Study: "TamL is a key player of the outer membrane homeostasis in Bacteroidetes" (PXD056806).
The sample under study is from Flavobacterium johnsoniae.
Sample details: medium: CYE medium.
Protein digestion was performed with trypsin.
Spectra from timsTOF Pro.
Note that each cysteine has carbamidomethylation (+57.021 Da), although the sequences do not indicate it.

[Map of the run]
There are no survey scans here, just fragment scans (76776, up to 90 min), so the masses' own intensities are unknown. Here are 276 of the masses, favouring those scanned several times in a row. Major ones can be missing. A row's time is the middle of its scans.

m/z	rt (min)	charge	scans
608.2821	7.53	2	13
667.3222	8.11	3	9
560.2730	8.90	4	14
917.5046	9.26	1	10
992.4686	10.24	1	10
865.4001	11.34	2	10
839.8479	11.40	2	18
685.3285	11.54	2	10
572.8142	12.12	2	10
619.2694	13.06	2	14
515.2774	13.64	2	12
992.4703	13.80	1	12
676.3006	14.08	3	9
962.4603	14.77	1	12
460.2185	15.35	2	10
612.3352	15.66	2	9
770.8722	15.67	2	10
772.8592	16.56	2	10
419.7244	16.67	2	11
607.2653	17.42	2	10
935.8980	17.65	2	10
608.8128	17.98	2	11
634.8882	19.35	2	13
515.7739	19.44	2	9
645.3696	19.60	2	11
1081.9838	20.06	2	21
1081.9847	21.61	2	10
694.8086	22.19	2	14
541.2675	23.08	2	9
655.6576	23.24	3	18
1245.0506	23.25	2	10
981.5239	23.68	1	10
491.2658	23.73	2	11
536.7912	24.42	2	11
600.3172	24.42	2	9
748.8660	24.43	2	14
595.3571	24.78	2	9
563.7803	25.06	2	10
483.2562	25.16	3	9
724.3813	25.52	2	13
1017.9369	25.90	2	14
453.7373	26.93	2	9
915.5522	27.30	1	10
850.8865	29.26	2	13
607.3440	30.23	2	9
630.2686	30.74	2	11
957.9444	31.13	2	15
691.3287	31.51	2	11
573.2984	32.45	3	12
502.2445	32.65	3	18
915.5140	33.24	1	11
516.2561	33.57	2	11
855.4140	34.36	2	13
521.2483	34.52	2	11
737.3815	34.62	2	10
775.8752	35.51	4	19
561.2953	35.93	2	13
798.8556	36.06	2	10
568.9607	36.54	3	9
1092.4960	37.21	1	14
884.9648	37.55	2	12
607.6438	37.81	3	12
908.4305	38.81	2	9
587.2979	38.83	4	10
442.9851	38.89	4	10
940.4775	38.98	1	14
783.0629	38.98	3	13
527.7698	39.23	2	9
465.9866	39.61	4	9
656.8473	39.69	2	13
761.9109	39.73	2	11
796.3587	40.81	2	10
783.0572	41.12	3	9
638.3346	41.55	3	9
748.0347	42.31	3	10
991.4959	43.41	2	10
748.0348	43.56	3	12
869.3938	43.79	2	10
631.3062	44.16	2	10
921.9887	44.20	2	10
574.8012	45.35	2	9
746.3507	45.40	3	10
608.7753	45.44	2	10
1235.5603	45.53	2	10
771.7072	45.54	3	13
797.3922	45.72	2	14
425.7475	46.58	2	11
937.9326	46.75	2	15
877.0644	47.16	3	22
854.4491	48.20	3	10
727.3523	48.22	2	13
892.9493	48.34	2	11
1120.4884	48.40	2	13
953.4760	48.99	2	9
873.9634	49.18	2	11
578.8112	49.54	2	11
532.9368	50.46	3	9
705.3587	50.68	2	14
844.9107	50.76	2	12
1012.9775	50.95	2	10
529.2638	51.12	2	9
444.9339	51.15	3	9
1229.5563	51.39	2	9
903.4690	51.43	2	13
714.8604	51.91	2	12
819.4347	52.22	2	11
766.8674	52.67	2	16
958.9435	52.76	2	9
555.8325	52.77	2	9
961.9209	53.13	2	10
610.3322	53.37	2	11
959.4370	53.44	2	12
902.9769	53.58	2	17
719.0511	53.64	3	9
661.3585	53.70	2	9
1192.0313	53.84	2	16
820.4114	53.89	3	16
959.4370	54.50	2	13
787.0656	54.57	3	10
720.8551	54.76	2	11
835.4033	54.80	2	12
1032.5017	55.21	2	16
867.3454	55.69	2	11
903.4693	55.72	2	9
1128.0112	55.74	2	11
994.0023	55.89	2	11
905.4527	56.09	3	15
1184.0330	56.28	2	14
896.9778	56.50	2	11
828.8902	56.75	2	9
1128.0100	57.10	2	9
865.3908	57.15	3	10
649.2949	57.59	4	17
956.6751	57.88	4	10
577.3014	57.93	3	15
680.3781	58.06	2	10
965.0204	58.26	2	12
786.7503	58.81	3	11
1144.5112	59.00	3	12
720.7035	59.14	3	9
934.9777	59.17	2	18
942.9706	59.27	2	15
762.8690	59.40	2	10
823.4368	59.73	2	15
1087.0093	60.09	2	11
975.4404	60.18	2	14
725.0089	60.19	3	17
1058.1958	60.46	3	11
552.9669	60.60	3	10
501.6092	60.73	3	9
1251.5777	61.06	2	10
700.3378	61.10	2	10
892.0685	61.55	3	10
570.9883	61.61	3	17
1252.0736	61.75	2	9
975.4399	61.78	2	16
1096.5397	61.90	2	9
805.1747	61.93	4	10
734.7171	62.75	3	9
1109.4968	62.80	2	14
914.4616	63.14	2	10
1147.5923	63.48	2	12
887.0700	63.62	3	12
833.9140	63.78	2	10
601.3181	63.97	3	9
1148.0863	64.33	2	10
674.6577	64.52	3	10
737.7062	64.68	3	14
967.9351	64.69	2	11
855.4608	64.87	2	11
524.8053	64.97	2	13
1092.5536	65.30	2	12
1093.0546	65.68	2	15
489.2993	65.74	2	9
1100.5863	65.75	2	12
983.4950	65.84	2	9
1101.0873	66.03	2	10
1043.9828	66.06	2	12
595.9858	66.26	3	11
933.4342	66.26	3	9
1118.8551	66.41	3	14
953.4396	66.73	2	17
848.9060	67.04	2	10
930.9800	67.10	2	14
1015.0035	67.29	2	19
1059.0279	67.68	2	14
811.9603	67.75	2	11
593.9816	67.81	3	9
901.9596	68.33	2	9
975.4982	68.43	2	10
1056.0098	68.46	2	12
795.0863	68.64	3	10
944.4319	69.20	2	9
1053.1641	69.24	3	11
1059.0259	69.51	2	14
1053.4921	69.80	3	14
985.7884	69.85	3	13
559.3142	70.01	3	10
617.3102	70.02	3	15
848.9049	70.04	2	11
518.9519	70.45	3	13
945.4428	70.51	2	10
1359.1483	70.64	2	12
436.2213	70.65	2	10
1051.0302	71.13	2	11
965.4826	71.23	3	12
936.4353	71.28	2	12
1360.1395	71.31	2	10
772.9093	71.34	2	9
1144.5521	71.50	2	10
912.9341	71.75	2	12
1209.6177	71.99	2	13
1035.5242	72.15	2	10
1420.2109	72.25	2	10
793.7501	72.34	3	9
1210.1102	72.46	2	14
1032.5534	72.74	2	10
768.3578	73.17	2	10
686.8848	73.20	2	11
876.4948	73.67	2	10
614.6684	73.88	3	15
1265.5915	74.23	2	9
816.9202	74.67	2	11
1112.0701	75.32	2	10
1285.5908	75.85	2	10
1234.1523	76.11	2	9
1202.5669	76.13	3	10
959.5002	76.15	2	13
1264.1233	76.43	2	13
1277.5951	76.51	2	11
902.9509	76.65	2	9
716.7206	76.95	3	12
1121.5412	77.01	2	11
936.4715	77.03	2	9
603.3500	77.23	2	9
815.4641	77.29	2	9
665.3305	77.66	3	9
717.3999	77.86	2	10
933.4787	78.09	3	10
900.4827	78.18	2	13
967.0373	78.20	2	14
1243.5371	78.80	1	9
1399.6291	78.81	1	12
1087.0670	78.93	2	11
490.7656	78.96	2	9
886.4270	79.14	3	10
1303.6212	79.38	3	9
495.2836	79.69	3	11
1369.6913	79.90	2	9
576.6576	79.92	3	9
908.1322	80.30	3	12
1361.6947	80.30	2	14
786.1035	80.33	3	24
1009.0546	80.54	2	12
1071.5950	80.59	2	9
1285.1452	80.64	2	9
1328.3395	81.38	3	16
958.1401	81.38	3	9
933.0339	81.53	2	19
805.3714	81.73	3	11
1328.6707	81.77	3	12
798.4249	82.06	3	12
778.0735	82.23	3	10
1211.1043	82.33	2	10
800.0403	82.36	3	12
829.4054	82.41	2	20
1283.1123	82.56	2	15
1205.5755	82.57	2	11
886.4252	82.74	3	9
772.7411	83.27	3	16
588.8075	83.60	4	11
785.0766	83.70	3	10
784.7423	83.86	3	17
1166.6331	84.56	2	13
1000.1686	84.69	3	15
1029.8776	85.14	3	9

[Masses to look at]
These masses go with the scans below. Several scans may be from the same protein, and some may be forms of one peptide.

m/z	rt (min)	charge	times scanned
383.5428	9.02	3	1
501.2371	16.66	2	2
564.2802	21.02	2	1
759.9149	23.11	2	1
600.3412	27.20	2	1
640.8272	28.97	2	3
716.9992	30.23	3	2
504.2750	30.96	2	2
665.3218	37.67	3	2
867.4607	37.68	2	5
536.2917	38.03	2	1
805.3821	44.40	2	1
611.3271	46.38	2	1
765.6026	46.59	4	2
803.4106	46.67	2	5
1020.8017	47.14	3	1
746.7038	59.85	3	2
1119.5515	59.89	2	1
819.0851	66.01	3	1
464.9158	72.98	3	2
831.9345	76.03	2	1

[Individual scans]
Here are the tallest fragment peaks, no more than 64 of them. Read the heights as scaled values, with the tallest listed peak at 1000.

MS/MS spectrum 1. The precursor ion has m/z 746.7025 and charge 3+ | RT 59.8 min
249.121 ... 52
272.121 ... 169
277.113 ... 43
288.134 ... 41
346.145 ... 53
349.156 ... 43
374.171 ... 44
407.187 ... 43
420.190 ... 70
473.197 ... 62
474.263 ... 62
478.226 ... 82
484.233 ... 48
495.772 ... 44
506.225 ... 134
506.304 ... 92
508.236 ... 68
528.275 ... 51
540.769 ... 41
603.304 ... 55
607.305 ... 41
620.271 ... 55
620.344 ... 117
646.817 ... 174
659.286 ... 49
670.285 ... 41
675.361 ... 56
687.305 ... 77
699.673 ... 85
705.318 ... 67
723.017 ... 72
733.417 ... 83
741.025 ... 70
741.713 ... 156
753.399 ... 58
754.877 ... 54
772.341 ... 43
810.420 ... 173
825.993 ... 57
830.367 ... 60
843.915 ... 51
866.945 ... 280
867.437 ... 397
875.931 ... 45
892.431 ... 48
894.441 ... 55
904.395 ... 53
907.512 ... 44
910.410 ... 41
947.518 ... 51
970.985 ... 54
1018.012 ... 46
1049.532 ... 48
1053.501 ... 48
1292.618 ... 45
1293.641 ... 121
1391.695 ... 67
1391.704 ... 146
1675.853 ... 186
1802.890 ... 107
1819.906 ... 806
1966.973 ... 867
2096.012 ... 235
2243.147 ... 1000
Best hit: AAEFSGGNLVSEEDVIDTTKR [very high, 99%]
Ion assignments: 620.344 is y5+ | 733.417 is y6+ | 947.518 is y8+ | 474.263 is y8++ | 603.304 is y10++ | 1292.618 is y11+ | 646.817 is y11++ | 1391.704 is y12+ | 1675.853 is y15+ | 866.945 is y16++ | 1819.906 is y17+ | 1966.973 is y18+ | 2096.012 is y19+ | 272.121 is b3+ | 506.225 is b5+ | 620.271 is b7+ | 1802.890 is y17-NH3+ | 830.367 is b9-NH3+ | 741.025 is parent-NH3+++

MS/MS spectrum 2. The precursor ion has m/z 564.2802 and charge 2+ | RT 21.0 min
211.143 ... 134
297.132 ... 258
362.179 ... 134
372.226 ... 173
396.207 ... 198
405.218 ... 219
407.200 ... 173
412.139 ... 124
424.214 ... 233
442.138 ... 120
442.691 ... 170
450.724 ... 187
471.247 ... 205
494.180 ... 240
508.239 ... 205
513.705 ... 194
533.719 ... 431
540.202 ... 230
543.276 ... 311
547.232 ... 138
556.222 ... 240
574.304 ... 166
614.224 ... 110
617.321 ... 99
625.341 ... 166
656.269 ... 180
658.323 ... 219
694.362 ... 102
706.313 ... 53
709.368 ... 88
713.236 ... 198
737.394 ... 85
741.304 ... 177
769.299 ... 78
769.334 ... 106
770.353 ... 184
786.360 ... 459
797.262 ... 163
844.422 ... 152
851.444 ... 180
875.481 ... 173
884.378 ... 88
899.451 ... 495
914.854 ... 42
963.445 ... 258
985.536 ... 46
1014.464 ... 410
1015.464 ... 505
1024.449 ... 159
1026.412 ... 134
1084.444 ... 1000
Best hit: IDLENCHVK [very high, 99%]
Ion assignments: 543.276 is y4+ | 786.360 is y6+ | 899.451 is y7+ | 1014.464 is y8+ | 471.247 is b4+ | 769.334 is y6-NH3+ | 963.445 is b8-H2O+ | 412.139 is internal-NCH | 1015.464 is y8+ M+1

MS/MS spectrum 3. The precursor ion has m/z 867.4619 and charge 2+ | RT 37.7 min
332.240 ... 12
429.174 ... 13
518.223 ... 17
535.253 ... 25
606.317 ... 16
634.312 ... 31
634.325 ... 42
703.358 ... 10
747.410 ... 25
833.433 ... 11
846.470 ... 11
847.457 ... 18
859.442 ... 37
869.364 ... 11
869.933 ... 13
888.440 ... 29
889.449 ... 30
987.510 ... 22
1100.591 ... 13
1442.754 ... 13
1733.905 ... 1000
Best hit: KYNEVLVGQNEELAK [high, 90%]
Ion assignments: 703.358 is y6+ | 888.440 is y8+ | 987.510 is y9+ | 1100.591 is y10+ | 1442.754 is y13+ | 535.253 is b4+ | 634.325 is b5+ | 747.410 is b6+ | 846.470 is b7+ | 518.223 is b4-NH3+ | 1733.905 is parent+ | 889.449 is y8+ M+1

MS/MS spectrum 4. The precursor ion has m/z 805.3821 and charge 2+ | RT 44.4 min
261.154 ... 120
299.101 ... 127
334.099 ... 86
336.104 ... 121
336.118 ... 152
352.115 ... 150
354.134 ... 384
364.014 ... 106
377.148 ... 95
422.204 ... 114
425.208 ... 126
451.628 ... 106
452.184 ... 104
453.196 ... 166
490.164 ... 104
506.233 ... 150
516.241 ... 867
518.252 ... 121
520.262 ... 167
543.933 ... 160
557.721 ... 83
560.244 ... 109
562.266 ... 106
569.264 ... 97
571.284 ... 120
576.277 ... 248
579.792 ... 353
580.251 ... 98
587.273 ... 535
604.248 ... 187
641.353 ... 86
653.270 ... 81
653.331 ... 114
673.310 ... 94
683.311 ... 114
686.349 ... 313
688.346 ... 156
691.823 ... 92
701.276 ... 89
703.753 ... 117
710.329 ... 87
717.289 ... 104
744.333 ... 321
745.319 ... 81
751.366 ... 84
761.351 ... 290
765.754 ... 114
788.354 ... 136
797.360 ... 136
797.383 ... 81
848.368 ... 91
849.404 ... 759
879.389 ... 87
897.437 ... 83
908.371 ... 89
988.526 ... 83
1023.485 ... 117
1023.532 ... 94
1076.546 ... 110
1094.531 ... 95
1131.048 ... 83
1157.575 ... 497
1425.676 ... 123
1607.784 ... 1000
Best hit: GQANYNIYVAPEDR [high, 90%]
Ion assignments: 516.241 is y4+ | 587.273 is y5+ | 686.349 is y6+ | 849.404 is y7+ | 425.208 is y7++ | 1076.546 is y9+ | 761.351 is b7+ | 1023.485 is b9+ | 1094.531 is b10+ | 569.264 is y5-H2O+ | 354.134 is b4-NH3+ | 744.333 is b7-NH3+

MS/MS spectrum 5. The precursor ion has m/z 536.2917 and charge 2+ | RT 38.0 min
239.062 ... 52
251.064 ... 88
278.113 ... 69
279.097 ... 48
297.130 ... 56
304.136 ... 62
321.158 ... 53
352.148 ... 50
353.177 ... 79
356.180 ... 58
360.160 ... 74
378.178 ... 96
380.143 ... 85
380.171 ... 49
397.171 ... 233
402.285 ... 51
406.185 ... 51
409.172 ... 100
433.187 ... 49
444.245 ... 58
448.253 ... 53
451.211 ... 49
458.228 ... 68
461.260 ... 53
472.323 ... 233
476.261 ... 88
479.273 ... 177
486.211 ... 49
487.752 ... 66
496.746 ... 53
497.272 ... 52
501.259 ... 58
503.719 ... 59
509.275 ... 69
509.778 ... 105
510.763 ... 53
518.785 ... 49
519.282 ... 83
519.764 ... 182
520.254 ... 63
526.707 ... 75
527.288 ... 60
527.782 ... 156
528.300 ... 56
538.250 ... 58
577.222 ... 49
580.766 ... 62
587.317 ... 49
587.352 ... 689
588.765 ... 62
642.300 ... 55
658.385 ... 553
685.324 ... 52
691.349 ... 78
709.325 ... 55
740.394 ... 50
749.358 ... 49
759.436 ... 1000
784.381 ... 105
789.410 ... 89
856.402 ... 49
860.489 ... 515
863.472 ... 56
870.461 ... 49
Best hit: NPTTADALLR [very high, 99%]
Ion assignments: 472.323 is y4+ | 587.352 is y5+ | 658.385 is y6+ | 759.436 is y7+ | 860.489 is y8+ | 479.273 is y9++ | 784.381 is b8+ | 397.171 is b4-NH3+ | 527.288 is parent-H2O++ | 527.782 is parent-NH3++

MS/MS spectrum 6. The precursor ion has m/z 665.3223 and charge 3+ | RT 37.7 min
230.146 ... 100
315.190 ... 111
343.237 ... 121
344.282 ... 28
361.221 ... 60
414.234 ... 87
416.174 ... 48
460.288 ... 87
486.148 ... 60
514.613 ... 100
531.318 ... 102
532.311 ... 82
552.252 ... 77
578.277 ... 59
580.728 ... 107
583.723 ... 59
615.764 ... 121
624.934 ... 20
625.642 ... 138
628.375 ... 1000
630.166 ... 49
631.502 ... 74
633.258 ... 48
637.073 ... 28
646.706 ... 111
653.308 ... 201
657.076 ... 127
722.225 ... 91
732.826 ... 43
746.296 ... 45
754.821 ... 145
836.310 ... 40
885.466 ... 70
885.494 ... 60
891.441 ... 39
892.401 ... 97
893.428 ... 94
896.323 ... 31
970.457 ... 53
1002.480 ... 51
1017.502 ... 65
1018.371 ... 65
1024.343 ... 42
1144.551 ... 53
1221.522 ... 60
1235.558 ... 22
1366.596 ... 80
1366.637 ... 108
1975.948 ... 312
Best hit: TKLGSTDMGSDDGTPAVSVR [high, 90%]
Ion assignments: 361.221 is y3+ | 460.288 is y4+ | 531.318 is y5+ | 628.375 is y6+ | 230.146 is b2+ | 343.237 is b3+ | 891.441 is b9+ | 633.258 is b13++ | 1366.596 is b14+

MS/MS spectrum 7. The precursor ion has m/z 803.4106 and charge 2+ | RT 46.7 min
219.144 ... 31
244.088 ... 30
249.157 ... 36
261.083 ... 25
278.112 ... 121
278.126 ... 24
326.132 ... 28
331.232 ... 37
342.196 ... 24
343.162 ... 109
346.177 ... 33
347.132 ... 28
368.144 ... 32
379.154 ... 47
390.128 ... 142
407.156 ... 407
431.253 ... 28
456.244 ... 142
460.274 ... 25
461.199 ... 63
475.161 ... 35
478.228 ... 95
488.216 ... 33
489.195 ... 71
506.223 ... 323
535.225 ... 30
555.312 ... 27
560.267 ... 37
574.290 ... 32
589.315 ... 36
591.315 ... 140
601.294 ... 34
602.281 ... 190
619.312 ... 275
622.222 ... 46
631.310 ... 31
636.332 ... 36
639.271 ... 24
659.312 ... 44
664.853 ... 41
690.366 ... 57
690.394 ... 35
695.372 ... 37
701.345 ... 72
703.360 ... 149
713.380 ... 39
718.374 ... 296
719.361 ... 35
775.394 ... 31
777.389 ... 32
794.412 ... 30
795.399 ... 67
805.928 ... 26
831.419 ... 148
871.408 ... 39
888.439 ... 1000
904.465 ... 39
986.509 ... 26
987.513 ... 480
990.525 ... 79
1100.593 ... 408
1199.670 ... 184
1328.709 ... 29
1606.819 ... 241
Relative to scan 3, this peptide measures about 128.10 Da lighter. The peaks in common include scan 3's y6+, y8+, y9+ and y10+. Shifted by that mass: that scan's b4+ to 407.156 (b3+ here), b5+ to 506.223 (b4+ here), b6+ to 619.312 (b5+ here), b7+ to 718.374 (b6+ here).
Best hit: YNEVLVGQNEELAK [very high, 99%]
Ion assignments: 331.232 is y3+ | 460.274 is y4+ | 589.315 is y5+ | 703.360 is y6+ | 831.419 is y7+ | 888.439 is y8+ | 987.513 is y9+ | 1100.593 is y10+ | 1199.670 is y11+ | 1328.709 is y12+ | 664.853 is y12++ | 278.112 is b2+ | 407.156 is b3+ | 506.223 is b4+ | 619.312 is b5+ | 718.374 is b6+ | 775.394 is b7+ | 871.408 is y8-NH3+ | 261.083 is b2-NH3+ | 390.128 is b3-NH3+ | 488.216 is b4-H2O+ | 489.195 is b4-NH3+ | 601.294 is b5-H2O+ | 602.281 is b5-NH3+ | 701.345 is b6-NH3+ | 379.154 is a3+ | 478.228 is a4+ | 591.315 is a5+ | 794.412 is parent-H2O++ | 343.162 is internal-NEV | 456.244 is internal-NEVL

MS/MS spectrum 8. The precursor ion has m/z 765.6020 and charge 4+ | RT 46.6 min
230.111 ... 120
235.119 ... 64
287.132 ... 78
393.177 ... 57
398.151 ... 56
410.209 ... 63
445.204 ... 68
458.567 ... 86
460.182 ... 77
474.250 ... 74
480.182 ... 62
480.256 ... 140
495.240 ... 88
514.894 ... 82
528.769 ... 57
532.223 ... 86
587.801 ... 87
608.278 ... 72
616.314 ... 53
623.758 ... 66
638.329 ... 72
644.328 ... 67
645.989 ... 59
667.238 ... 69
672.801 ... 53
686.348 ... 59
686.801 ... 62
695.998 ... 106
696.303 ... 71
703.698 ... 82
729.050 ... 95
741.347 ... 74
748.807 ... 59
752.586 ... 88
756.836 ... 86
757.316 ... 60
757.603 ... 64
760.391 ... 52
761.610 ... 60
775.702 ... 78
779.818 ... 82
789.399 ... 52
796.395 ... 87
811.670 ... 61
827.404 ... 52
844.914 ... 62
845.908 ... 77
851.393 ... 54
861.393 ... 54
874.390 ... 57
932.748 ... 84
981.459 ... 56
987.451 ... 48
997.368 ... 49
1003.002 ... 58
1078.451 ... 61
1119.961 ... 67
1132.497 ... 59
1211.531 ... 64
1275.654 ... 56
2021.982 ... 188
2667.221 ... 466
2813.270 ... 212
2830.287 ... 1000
Best hit: TQYSEEYHSFVNGQNTTQGGTHLAAYR [high, 90%]
Ion assignments: 480.256 is y4+ | 587.801 is y11++ | 1275.654 is y12+ | 638.329 is y12++ | 844.914 is y16++ | 2021.982 is y19+ | 2667.221 is y24+ | 2830.287 is y25+ | 230.111 is b2+ | 393.177 is b3+ | 528.769 is y10-NH3++ | 686.348 is y13-H2O++ | 2813.270 is y25-NH3+ | 445.204 is internal-QNTT

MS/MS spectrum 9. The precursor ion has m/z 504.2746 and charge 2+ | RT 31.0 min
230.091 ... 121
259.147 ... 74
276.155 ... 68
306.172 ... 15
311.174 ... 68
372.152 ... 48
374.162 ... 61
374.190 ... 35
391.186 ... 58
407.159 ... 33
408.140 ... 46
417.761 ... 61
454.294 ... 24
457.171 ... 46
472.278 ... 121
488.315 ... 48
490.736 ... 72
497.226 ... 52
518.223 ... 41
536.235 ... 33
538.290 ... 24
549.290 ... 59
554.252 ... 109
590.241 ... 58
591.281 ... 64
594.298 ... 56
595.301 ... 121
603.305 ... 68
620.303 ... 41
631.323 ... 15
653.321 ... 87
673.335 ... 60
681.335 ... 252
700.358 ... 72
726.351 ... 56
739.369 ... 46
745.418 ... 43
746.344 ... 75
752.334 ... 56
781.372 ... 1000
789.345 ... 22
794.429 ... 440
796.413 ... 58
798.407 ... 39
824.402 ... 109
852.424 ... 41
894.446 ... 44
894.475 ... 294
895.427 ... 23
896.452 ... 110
Best hit: IIGAVYDEK [very high, 99%]
Ion assignments: 276.155 is y2+ | 391.186 is y3+ | 554.252 is y4+ | 653.321 is y5+ | 781.372 is y7+ | 894.446 is y8+ | 454.294 is b5+ | 374.162 is y3-NH3+ | 536.235 is y4-H2O+ | 408.140 is internal-YDE

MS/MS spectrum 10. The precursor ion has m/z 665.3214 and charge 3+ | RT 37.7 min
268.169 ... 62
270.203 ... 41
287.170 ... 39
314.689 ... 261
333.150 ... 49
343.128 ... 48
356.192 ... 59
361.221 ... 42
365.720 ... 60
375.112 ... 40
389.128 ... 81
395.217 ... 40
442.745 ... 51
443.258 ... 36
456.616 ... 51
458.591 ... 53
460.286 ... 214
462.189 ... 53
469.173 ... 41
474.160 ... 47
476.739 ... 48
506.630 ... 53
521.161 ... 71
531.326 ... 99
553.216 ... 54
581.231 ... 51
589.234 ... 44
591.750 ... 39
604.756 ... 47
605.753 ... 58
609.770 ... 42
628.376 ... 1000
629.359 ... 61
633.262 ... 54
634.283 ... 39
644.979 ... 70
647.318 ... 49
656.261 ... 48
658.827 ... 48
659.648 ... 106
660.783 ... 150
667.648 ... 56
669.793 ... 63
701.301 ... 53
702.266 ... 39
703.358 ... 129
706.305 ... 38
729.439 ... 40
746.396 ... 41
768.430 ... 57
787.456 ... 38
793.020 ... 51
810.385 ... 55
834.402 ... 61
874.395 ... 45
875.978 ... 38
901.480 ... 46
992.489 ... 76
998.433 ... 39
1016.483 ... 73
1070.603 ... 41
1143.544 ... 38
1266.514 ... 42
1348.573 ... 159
Same precursor as scan 6 and at about the same time. Shared peaks include that scan's b13++, y3+, y4+, y5+ and y6+.
Best hit: TKLGSTDMGSDDGTPAVSVR [very high, 99%]
Ion assignments: 361.221 is y3+ | 460.286 is y4+ | 531.326 is y5+ | 628.376 is y6+ | 314.689 is y6++ | 729.439 is y7+ | 901.480 is y9+ | 1016.483 is y10+ | 703.358 is b7+ | 834.402 is b8+ | 604.756 is b12++ | 633.262 is b13++ | 443.258 is y4-NH3+ | 768.430 is y8-H2O+ | 1143.544 is y12-NH3+ | 874.395 is b9-NH3+ | 1348.573 is b14-H2O+ | 659.648 is parent-NH3+++ | 375.112 is internal-GSDD | 389.128 is internal-DDGT

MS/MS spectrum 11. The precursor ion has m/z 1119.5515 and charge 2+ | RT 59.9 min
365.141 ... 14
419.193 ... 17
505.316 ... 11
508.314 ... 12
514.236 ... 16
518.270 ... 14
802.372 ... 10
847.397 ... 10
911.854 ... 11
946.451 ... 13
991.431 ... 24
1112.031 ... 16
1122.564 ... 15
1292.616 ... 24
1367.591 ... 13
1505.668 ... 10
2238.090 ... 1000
Best hit: AAEFSGGNLVSEEDVIDTTKR [high, 90%]
Ion assignments: 505.316 is y4+ | 1292.616 is y11+ | 419.193 is b4+ | 847.397 is b9+ | 946.451 is b10+ | 1505.668 is b15+ | 2238.090 is parent+

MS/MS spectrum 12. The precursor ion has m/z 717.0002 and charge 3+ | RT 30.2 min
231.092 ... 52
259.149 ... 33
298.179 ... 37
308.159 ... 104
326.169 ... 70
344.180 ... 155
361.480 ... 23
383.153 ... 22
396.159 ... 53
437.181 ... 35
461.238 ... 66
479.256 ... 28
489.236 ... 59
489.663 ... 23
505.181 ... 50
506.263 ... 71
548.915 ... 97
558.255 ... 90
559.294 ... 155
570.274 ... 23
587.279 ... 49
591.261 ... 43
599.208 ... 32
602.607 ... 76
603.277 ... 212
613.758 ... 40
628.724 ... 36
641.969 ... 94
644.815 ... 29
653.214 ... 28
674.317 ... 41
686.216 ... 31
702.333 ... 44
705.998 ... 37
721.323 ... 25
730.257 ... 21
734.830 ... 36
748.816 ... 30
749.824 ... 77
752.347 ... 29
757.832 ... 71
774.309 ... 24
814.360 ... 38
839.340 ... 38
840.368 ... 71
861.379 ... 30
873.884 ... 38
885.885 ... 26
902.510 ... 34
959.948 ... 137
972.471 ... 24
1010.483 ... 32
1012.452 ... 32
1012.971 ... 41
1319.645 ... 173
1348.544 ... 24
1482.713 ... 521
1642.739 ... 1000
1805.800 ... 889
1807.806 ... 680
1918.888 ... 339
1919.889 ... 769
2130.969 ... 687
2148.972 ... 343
Best hit: ETIYCYSDEERKDAIEK [high, 90%]
Ion assignments: 559.294 is y9++ | 1319.645 is y11+ | 1482.713 is y12+ | 1642.739 is y13+ | 1805.800 is y14+ | 602.607 is y14+++ | 1918.888 is y15+ | 959.948 is y15++ | 1010.483 is y16++ | 344.180 is b3+ | 326.169 is b3-H2O+ | 489.236 is b4-H2O+ | 2148.972 is parent+ | 1919.889 is y15+ M+1

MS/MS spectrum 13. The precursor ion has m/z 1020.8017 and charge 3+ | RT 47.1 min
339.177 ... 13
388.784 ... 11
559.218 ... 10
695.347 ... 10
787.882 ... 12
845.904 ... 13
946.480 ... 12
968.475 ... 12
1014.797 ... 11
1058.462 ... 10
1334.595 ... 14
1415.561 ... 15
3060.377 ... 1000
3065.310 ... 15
Best hit: TQYSEEYHSFVN[Deamidated]GQNTTQGGTHLAAYR [low, 50%]
Ion assignments: 695.347 is y13++ | 787.882 is y15++ | 968.475 is y18++ | 1334.595 is y24++ | 1058.462 is b18++ | 1014.797 is parent-H2O+++ | 3060.377 is parent+

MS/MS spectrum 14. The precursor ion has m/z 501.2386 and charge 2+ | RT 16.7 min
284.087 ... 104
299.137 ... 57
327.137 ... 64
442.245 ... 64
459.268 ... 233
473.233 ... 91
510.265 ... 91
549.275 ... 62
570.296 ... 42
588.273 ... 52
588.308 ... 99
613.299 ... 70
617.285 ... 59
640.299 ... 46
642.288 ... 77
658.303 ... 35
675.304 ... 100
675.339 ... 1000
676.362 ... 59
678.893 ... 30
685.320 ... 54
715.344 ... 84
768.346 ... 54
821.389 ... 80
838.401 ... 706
Best hit: YYSENGLR [very high, 99%]
Ion assignments: 459.268 is y4+ | 588.308 is y5+ | 675.339 is y6+ | 838.401 is y7+ | 327.137 is b2+ | 570.296 is y5-H2O+ | 299.137 is a2+

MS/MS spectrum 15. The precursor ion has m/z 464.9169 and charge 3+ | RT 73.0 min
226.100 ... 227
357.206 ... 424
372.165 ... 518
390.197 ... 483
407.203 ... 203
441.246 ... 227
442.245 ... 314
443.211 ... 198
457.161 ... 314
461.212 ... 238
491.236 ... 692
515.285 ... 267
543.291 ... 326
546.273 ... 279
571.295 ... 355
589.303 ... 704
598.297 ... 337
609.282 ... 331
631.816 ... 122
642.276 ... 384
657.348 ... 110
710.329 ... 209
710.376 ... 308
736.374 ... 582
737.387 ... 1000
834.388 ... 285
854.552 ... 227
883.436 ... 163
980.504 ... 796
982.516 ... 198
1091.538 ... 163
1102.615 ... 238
Best hit: LGIEPFFFSHAK [high, 90%]
Ion assignments: 442.245 is y4+ | 589.303 is y5+ | 736.374 is y6+ | 883.436 is y7+ | 980.504 is y8+ | 657.348 is b6+ | 571.295 is y5-H2O+ | 1091.538 is y9-H2O+ | 546.273 is y9-H2O++ | 631.816 is y11-NH3++ | 372.165 is internal-FSH

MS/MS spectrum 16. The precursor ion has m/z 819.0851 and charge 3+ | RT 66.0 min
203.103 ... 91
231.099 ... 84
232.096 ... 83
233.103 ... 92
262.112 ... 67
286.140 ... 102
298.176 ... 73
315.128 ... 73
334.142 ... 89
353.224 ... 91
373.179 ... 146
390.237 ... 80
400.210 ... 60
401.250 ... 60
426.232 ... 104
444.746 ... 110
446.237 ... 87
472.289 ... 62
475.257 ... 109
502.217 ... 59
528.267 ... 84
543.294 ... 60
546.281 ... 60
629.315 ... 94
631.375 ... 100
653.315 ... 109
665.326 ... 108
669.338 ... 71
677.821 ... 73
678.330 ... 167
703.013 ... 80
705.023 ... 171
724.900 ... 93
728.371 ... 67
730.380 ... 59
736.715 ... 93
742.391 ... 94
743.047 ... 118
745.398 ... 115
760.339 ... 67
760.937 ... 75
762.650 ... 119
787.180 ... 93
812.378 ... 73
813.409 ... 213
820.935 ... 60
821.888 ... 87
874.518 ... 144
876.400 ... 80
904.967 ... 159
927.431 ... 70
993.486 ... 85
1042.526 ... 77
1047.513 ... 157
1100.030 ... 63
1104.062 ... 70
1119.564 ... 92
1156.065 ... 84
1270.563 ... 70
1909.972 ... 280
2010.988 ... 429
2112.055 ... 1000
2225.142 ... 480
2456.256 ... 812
Best hit: TELTTTMTEKESVMKDLQELK [high, 90%]
Ion assignments: 745.398 is y6+ | 904.967 is y15++ | 1909.972 is y16+ | 2010.988 is y17+ | 2112.055 is y18+ | 2225.142 is y19+ | 742.391 is y19+++ | 231.099 is b2+ | 546.281 is b5+ | 728.371 is y6-NH3+ | 543.294 is y9-H2O++ | 1047.513 is y18-H2O++ | 1104.062 is y19-H2O++ | 528.267 is b5-H2O+ | 629.315 is b6-H2O+ | 203.103 is a2+ | 813.409 is parent-NH3+++ | 334.142 is internal-TTM

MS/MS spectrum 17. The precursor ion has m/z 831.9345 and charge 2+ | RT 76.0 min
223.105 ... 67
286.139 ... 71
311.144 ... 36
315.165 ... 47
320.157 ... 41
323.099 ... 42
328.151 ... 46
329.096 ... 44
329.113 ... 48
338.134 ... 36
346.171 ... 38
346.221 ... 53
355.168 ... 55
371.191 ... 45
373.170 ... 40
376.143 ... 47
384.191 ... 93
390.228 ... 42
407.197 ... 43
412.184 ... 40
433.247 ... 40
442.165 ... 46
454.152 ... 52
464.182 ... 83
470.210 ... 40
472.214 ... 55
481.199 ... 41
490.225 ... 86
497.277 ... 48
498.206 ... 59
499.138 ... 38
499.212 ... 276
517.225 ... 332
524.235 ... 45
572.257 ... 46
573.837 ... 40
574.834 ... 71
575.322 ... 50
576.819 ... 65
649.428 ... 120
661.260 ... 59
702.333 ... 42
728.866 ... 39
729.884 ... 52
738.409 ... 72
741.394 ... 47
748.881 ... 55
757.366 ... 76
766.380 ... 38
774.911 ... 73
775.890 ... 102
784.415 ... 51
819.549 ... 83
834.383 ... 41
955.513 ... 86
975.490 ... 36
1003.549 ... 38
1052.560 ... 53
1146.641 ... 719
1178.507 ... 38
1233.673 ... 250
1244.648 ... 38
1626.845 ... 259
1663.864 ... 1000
Best hit: LGDGSSPDDGIYILLK [high, 90%]
Ion assignments: 649.428 is y5+ | 1146.641 is y10+ | 1233.673 is y11+ | 286.139 is b3+ | 517.225 is b6+ | 766.380 is y15-H2O++ | 412.184 is b5-H2O+ | 499.212 is b6-H2O+

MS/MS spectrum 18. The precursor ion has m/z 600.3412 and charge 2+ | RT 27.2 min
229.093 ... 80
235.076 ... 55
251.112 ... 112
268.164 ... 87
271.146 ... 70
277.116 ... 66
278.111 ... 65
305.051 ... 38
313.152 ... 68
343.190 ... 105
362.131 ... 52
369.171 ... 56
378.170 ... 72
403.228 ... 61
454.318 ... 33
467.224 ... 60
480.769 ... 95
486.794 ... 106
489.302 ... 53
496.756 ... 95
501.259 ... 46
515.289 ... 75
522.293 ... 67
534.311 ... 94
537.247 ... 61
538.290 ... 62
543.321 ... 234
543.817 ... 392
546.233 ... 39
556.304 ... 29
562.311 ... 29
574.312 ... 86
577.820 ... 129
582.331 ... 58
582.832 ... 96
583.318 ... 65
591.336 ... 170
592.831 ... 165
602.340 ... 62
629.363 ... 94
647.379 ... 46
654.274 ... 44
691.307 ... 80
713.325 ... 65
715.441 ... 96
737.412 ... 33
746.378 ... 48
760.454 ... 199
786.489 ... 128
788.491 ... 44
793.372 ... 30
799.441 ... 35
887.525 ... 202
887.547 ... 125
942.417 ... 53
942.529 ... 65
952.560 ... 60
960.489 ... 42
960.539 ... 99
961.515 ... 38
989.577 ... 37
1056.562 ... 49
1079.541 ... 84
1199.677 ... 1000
Compared with scan 5, this peptide measures about 128.10 Da heavier. Shifted by that mass, divided by the ion's charge: scan 5's y5+ to 715.441 (y6+ here), y6+ to 786.489 (y7+ here), y7+ to 887.525 (y8+ here), y9++ to 543.321 (y10++ here).
Best hit: NPTTADALLRK [high, 90%]
Ion assignments: 715.441 is y6+ | 786.489 is y7+ | 887.525 is y8+ | 543.321 is y10++ | 313.152 is b3+ | 534.311 is y10-H2O++ | 467.224 is b5-H2O+ | 654.274 is b7-NH3+ | 591.336 is parent-H2O++ | 1199.677 is parent+

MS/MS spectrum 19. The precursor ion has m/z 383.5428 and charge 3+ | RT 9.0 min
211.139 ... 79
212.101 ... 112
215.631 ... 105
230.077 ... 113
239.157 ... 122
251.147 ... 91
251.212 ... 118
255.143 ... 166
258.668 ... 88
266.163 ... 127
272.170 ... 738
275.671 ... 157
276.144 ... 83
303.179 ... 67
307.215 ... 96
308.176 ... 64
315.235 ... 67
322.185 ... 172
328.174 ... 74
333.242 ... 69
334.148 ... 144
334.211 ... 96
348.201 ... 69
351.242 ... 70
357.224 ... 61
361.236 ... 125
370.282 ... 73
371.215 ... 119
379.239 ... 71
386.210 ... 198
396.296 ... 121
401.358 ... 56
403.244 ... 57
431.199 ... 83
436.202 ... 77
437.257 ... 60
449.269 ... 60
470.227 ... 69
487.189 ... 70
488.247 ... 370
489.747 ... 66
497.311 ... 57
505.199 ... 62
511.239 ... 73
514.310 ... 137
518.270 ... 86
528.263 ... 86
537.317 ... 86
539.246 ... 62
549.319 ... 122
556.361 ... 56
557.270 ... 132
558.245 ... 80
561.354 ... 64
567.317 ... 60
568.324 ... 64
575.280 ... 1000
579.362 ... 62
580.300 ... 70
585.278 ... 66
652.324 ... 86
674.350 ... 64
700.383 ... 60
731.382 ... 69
Best hit: AHLPDTKNPR [high, 90%]
Ion assignments: 272.170 is y2+ | 386.210 is y3+ | 514.310 is y4+ | 322.185 is b3+ | 255.143 is y2-NH3+

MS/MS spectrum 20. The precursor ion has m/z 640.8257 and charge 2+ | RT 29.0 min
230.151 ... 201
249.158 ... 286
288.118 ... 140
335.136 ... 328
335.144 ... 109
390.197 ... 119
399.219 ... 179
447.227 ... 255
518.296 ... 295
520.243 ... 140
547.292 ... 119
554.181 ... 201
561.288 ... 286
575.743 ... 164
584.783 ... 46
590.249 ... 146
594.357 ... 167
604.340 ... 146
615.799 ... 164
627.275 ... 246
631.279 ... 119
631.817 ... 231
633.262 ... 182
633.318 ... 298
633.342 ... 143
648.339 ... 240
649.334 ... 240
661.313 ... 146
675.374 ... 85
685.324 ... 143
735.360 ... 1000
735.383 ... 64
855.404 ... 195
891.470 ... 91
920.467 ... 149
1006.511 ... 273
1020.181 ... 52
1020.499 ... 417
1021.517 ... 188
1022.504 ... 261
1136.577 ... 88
Best hit: LFEGVSSQTGQK [very high, 99%]
Ion assignments: 561.288 is y5+ | 648.339 is y6+ | 735.360 is y7+ | 891.470 is y9+ | 1020.499 is y10+ | 390.197 is b3+ | 447.227 is b4+ | 633.318 is b6+ | 631.817 is parent-H2O++

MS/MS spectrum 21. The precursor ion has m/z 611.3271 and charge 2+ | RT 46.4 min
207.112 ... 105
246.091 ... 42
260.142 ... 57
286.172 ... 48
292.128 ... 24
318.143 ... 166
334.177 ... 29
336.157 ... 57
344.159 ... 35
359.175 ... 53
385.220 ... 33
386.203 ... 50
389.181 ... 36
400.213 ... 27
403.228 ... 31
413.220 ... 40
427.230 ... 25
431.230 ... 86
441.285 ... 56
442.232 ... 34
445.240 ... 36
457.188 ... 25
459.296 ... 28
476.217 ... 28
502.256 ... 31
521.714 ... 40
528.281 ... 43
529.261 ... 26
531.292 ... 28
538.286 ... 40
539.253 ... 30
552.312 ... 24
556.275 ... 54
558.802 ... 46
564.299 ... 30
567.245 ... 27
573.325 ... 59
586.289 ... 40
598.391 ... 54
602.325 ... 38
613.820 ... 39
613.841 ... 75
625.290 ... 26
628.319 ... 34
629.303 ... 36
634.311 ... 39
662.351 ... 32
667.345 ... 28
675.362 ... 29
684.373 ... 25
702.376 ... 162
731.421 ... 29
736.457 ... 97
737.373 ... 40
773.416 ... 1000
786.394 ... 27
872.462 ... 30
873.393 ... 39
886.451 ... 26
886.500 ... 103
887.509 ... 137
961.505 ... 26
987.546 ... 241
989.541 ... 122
Best hit: SFTIAENQIAK [very high, 99%]
Ion assignments: 459.296 is y4+ | 573.325 is y5+ | 702.376 is y6+ | 773.416 is y7+ | 886.500 is y8+ | 987.546 is y9+ | 336.157 is b3+ | 441.285 is y4-H2O+ | 684.373 is y6-H2O+ | 558.802 is y10-H2O++ | 318.143 is b3-H2O+ | 431.230 is b4-H2O+ | 502.256 is b5-H2O+ | 207.112 is a2+ | 602.325 is parent-H2O++ | 427.230 is internal-NQIA

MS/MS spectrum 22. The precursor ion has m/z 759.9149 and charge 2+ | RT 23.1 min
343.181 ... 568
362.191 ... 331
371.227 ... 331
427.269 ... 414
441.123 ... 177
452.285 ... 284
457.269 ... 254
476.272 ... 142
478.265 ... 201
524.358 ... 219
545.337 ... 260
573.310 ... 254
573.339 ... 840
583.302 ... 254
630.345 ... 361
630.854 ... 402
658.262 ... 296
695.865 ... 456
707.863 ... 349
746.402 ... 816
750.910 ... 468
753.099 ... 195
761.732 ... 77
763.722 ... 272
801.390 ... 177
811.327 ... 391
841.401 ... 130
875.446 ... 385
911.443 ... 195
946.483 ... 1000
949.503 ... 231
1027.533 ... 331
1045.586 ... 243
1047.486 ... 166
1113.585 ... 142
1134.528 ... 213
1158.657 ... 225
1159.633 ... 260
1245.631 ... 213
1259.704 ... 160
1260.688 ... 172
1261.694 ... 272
Best hit: MKTLVAENDELKK [high, 90%]
Ion assignments: 746.402 is y6+ | 875.446 is y7+ | 946.483 is y8+ | 630.345 is y11++ | 573.339 is b5+ | 1027.533 is y9-H2O+ | 343.181 is b3-H2O+ | 750.910 is parent-H2O++ | 371.227 is internal-ELK

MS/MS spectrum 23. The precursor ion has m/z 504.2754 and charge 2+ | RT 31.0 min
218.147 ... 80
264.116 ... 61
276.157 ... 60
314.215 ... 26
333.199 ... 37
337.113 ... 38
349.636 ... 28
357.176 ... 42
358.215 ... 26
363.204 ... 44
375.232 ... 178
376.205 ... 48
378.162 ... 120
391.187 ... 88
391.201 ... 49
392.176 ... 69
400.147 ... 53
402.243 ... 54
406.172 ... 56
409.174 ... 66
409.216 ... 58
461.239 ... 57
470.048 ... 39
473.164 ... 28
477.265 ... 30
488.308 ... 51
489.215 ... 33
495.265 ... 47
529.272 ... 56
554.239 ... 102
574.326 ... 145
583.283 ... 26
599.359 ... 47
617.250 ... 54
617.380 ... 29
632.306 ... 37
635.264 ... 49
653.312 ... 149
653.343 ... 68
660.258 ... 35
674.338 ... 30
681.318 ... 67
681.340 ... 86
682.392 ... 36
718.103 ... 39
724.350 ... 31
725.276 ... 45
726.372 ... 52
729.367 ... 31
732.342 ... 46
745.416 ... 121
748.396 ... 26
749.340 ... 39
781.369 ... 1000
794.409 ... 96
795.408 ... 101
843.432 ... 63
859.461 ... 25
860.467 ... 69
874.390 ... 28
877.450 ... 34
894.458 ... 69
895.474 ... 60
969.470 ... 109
The same precursor as scan 9 and at about the same time. Recurring here: that scan's y2+, y3+, y4+, y5+, y7+ and y8+.
Best hit: IIGAVYDEK [very high, 99%]
Ion assignments: 276.157 is y2+ | 391.187 is y3+ | 554.239 is y4+ | 653.312 is y5+ | 724.350 is y6+ | 781.369 is y7+ | 894.458 is y8+ | 599.359 is b6-H2O+ | 843.432 is b8-H2O+ | 495.265 is parent-H2O++

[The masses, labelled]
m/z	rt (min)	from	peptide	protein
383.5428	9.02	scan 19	AHLPDTKNPR	DNA topoisomerase (ATP-hydrolyzing) (A0A1M5P320)
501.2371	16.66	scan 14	YYSENGLR	DNA topoisomerase (ATP-hydrolyzing) (A0A1M5P320)
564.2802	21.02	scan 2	IDLENCHVK	AsmA protein (A0A1M5QKM3)
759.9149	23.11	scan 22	MKTLVAENDELKK	Chromosome partitioning protein ParA (A0A1M6XSP6)
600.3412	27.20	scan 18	NPTTADALLRK	DNA topoisomerase (ATP-hydrolyzing) (A0A1M5P320)
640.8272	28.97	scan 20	LFEGVSSQTGQK	AsmA protein (A0A1M5QKM3)
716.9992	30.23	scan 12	ETIYCYSDEERKDAIEK	DNA topoisomerase (ATP-hydrolyzing) (A0A1M5P320)
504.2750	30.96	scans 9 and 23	IIGAVYDEK	AsmA protein (A0A1M5QKM3)
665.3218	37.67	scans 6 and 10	TKLGSTDMGSDDGTPAVSVR	DNA topoisomerase (ATP-hydrolyzing) (A0A1M5P320)
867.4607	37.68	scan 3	KYNEVLVGQNEELAK	Chromosome partitioning protein ParA (A0A1M6XSP6)
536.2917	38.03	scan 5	NPTTADALLR	DNA topoisomerase (ATP-hydrolyzing) (A0A1M5P320)
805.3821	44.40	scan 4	GQANYNIYVAPEDR	AsmA protein (A0A1M5QKM3)
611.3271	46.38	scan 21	SFTIAENQIAK	Chromosome partitioning protein ParA (A0A1M6XSP6)
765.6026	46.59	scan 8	TQYSEEYHSFVNGQNTTQGGTHLAAYR	DNA topoisomerase (ATP-hydrolyzing) (A0A1M5P320)
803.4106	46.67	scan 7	YNEVLVGQNEELAK	Chromosome partitioning protein ParA (A0A1M6XSP6)
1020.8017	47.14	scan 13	TQYSEEYHSFVN[Deamidated]GQNTTQGGTHLAAYR (uncertain)	DNA topoisomerase (ATP-hydrolyzing) (A0A1M5P320), if the peptide is right
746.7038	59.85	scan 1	AAEFSGGNLVSEEDVIDTTKR	DNA topoisomerase (ATP-hydrolyzing) (A0A1M5P320)
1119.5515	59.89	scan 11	AAEFSGGNLVSEEDVIDTTKR	DNA topoisomerase (ATP-hydrolyzing) (A0A1M5P320)
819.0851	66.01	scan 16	TELTTTMTEKESVMKDLQELK	Chromosome partitioning protein ParA (A0A1M6XSP6)
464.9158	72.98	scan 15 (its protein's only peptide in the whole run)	LGIEPFFFSHAK	Membrane protein involved in the export of O-antigen and teichoic acid (A0A1M5HJM4) (rests on one peptide)
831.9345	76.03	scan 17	LGDGSSPDDGIYILLK	DNA topoisomerase (ATP-hydrolyzing) (A0A1M5P320)

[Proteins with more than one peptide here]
- Scans 1, 5, 6, 8, 10, 11, 12, 14, 17, 18 and 19: 9 peptides of DNA topoisomerase (ATP-hydrolyzing) (SAMN05444388_105218, A0A1M5P320). These scans cover residues 32-47, 139-159, 206-213, 246-272, 315-334, 352-362, 399-408 and 531-547 of its 622 residues. Scan 13 may belong here too.
- Scans 2, 4, 9, 20 and 23: 4 peptides of AsmA protein (SAMN05444388_10772, A0A1M5QKM3). These scans cover residues 131-144, 165-173, 819-830 and 916-924 of its 939 residues.
- Scans 3, 7, 16, 21 and 22: 5 peptides of Chromosome partitioning protein ParA (SAMN05444388_10241, A0A1M6XSP6). These scans cover residues 42-62, 114-126, 147-161 and 202-212 of its 293 residues.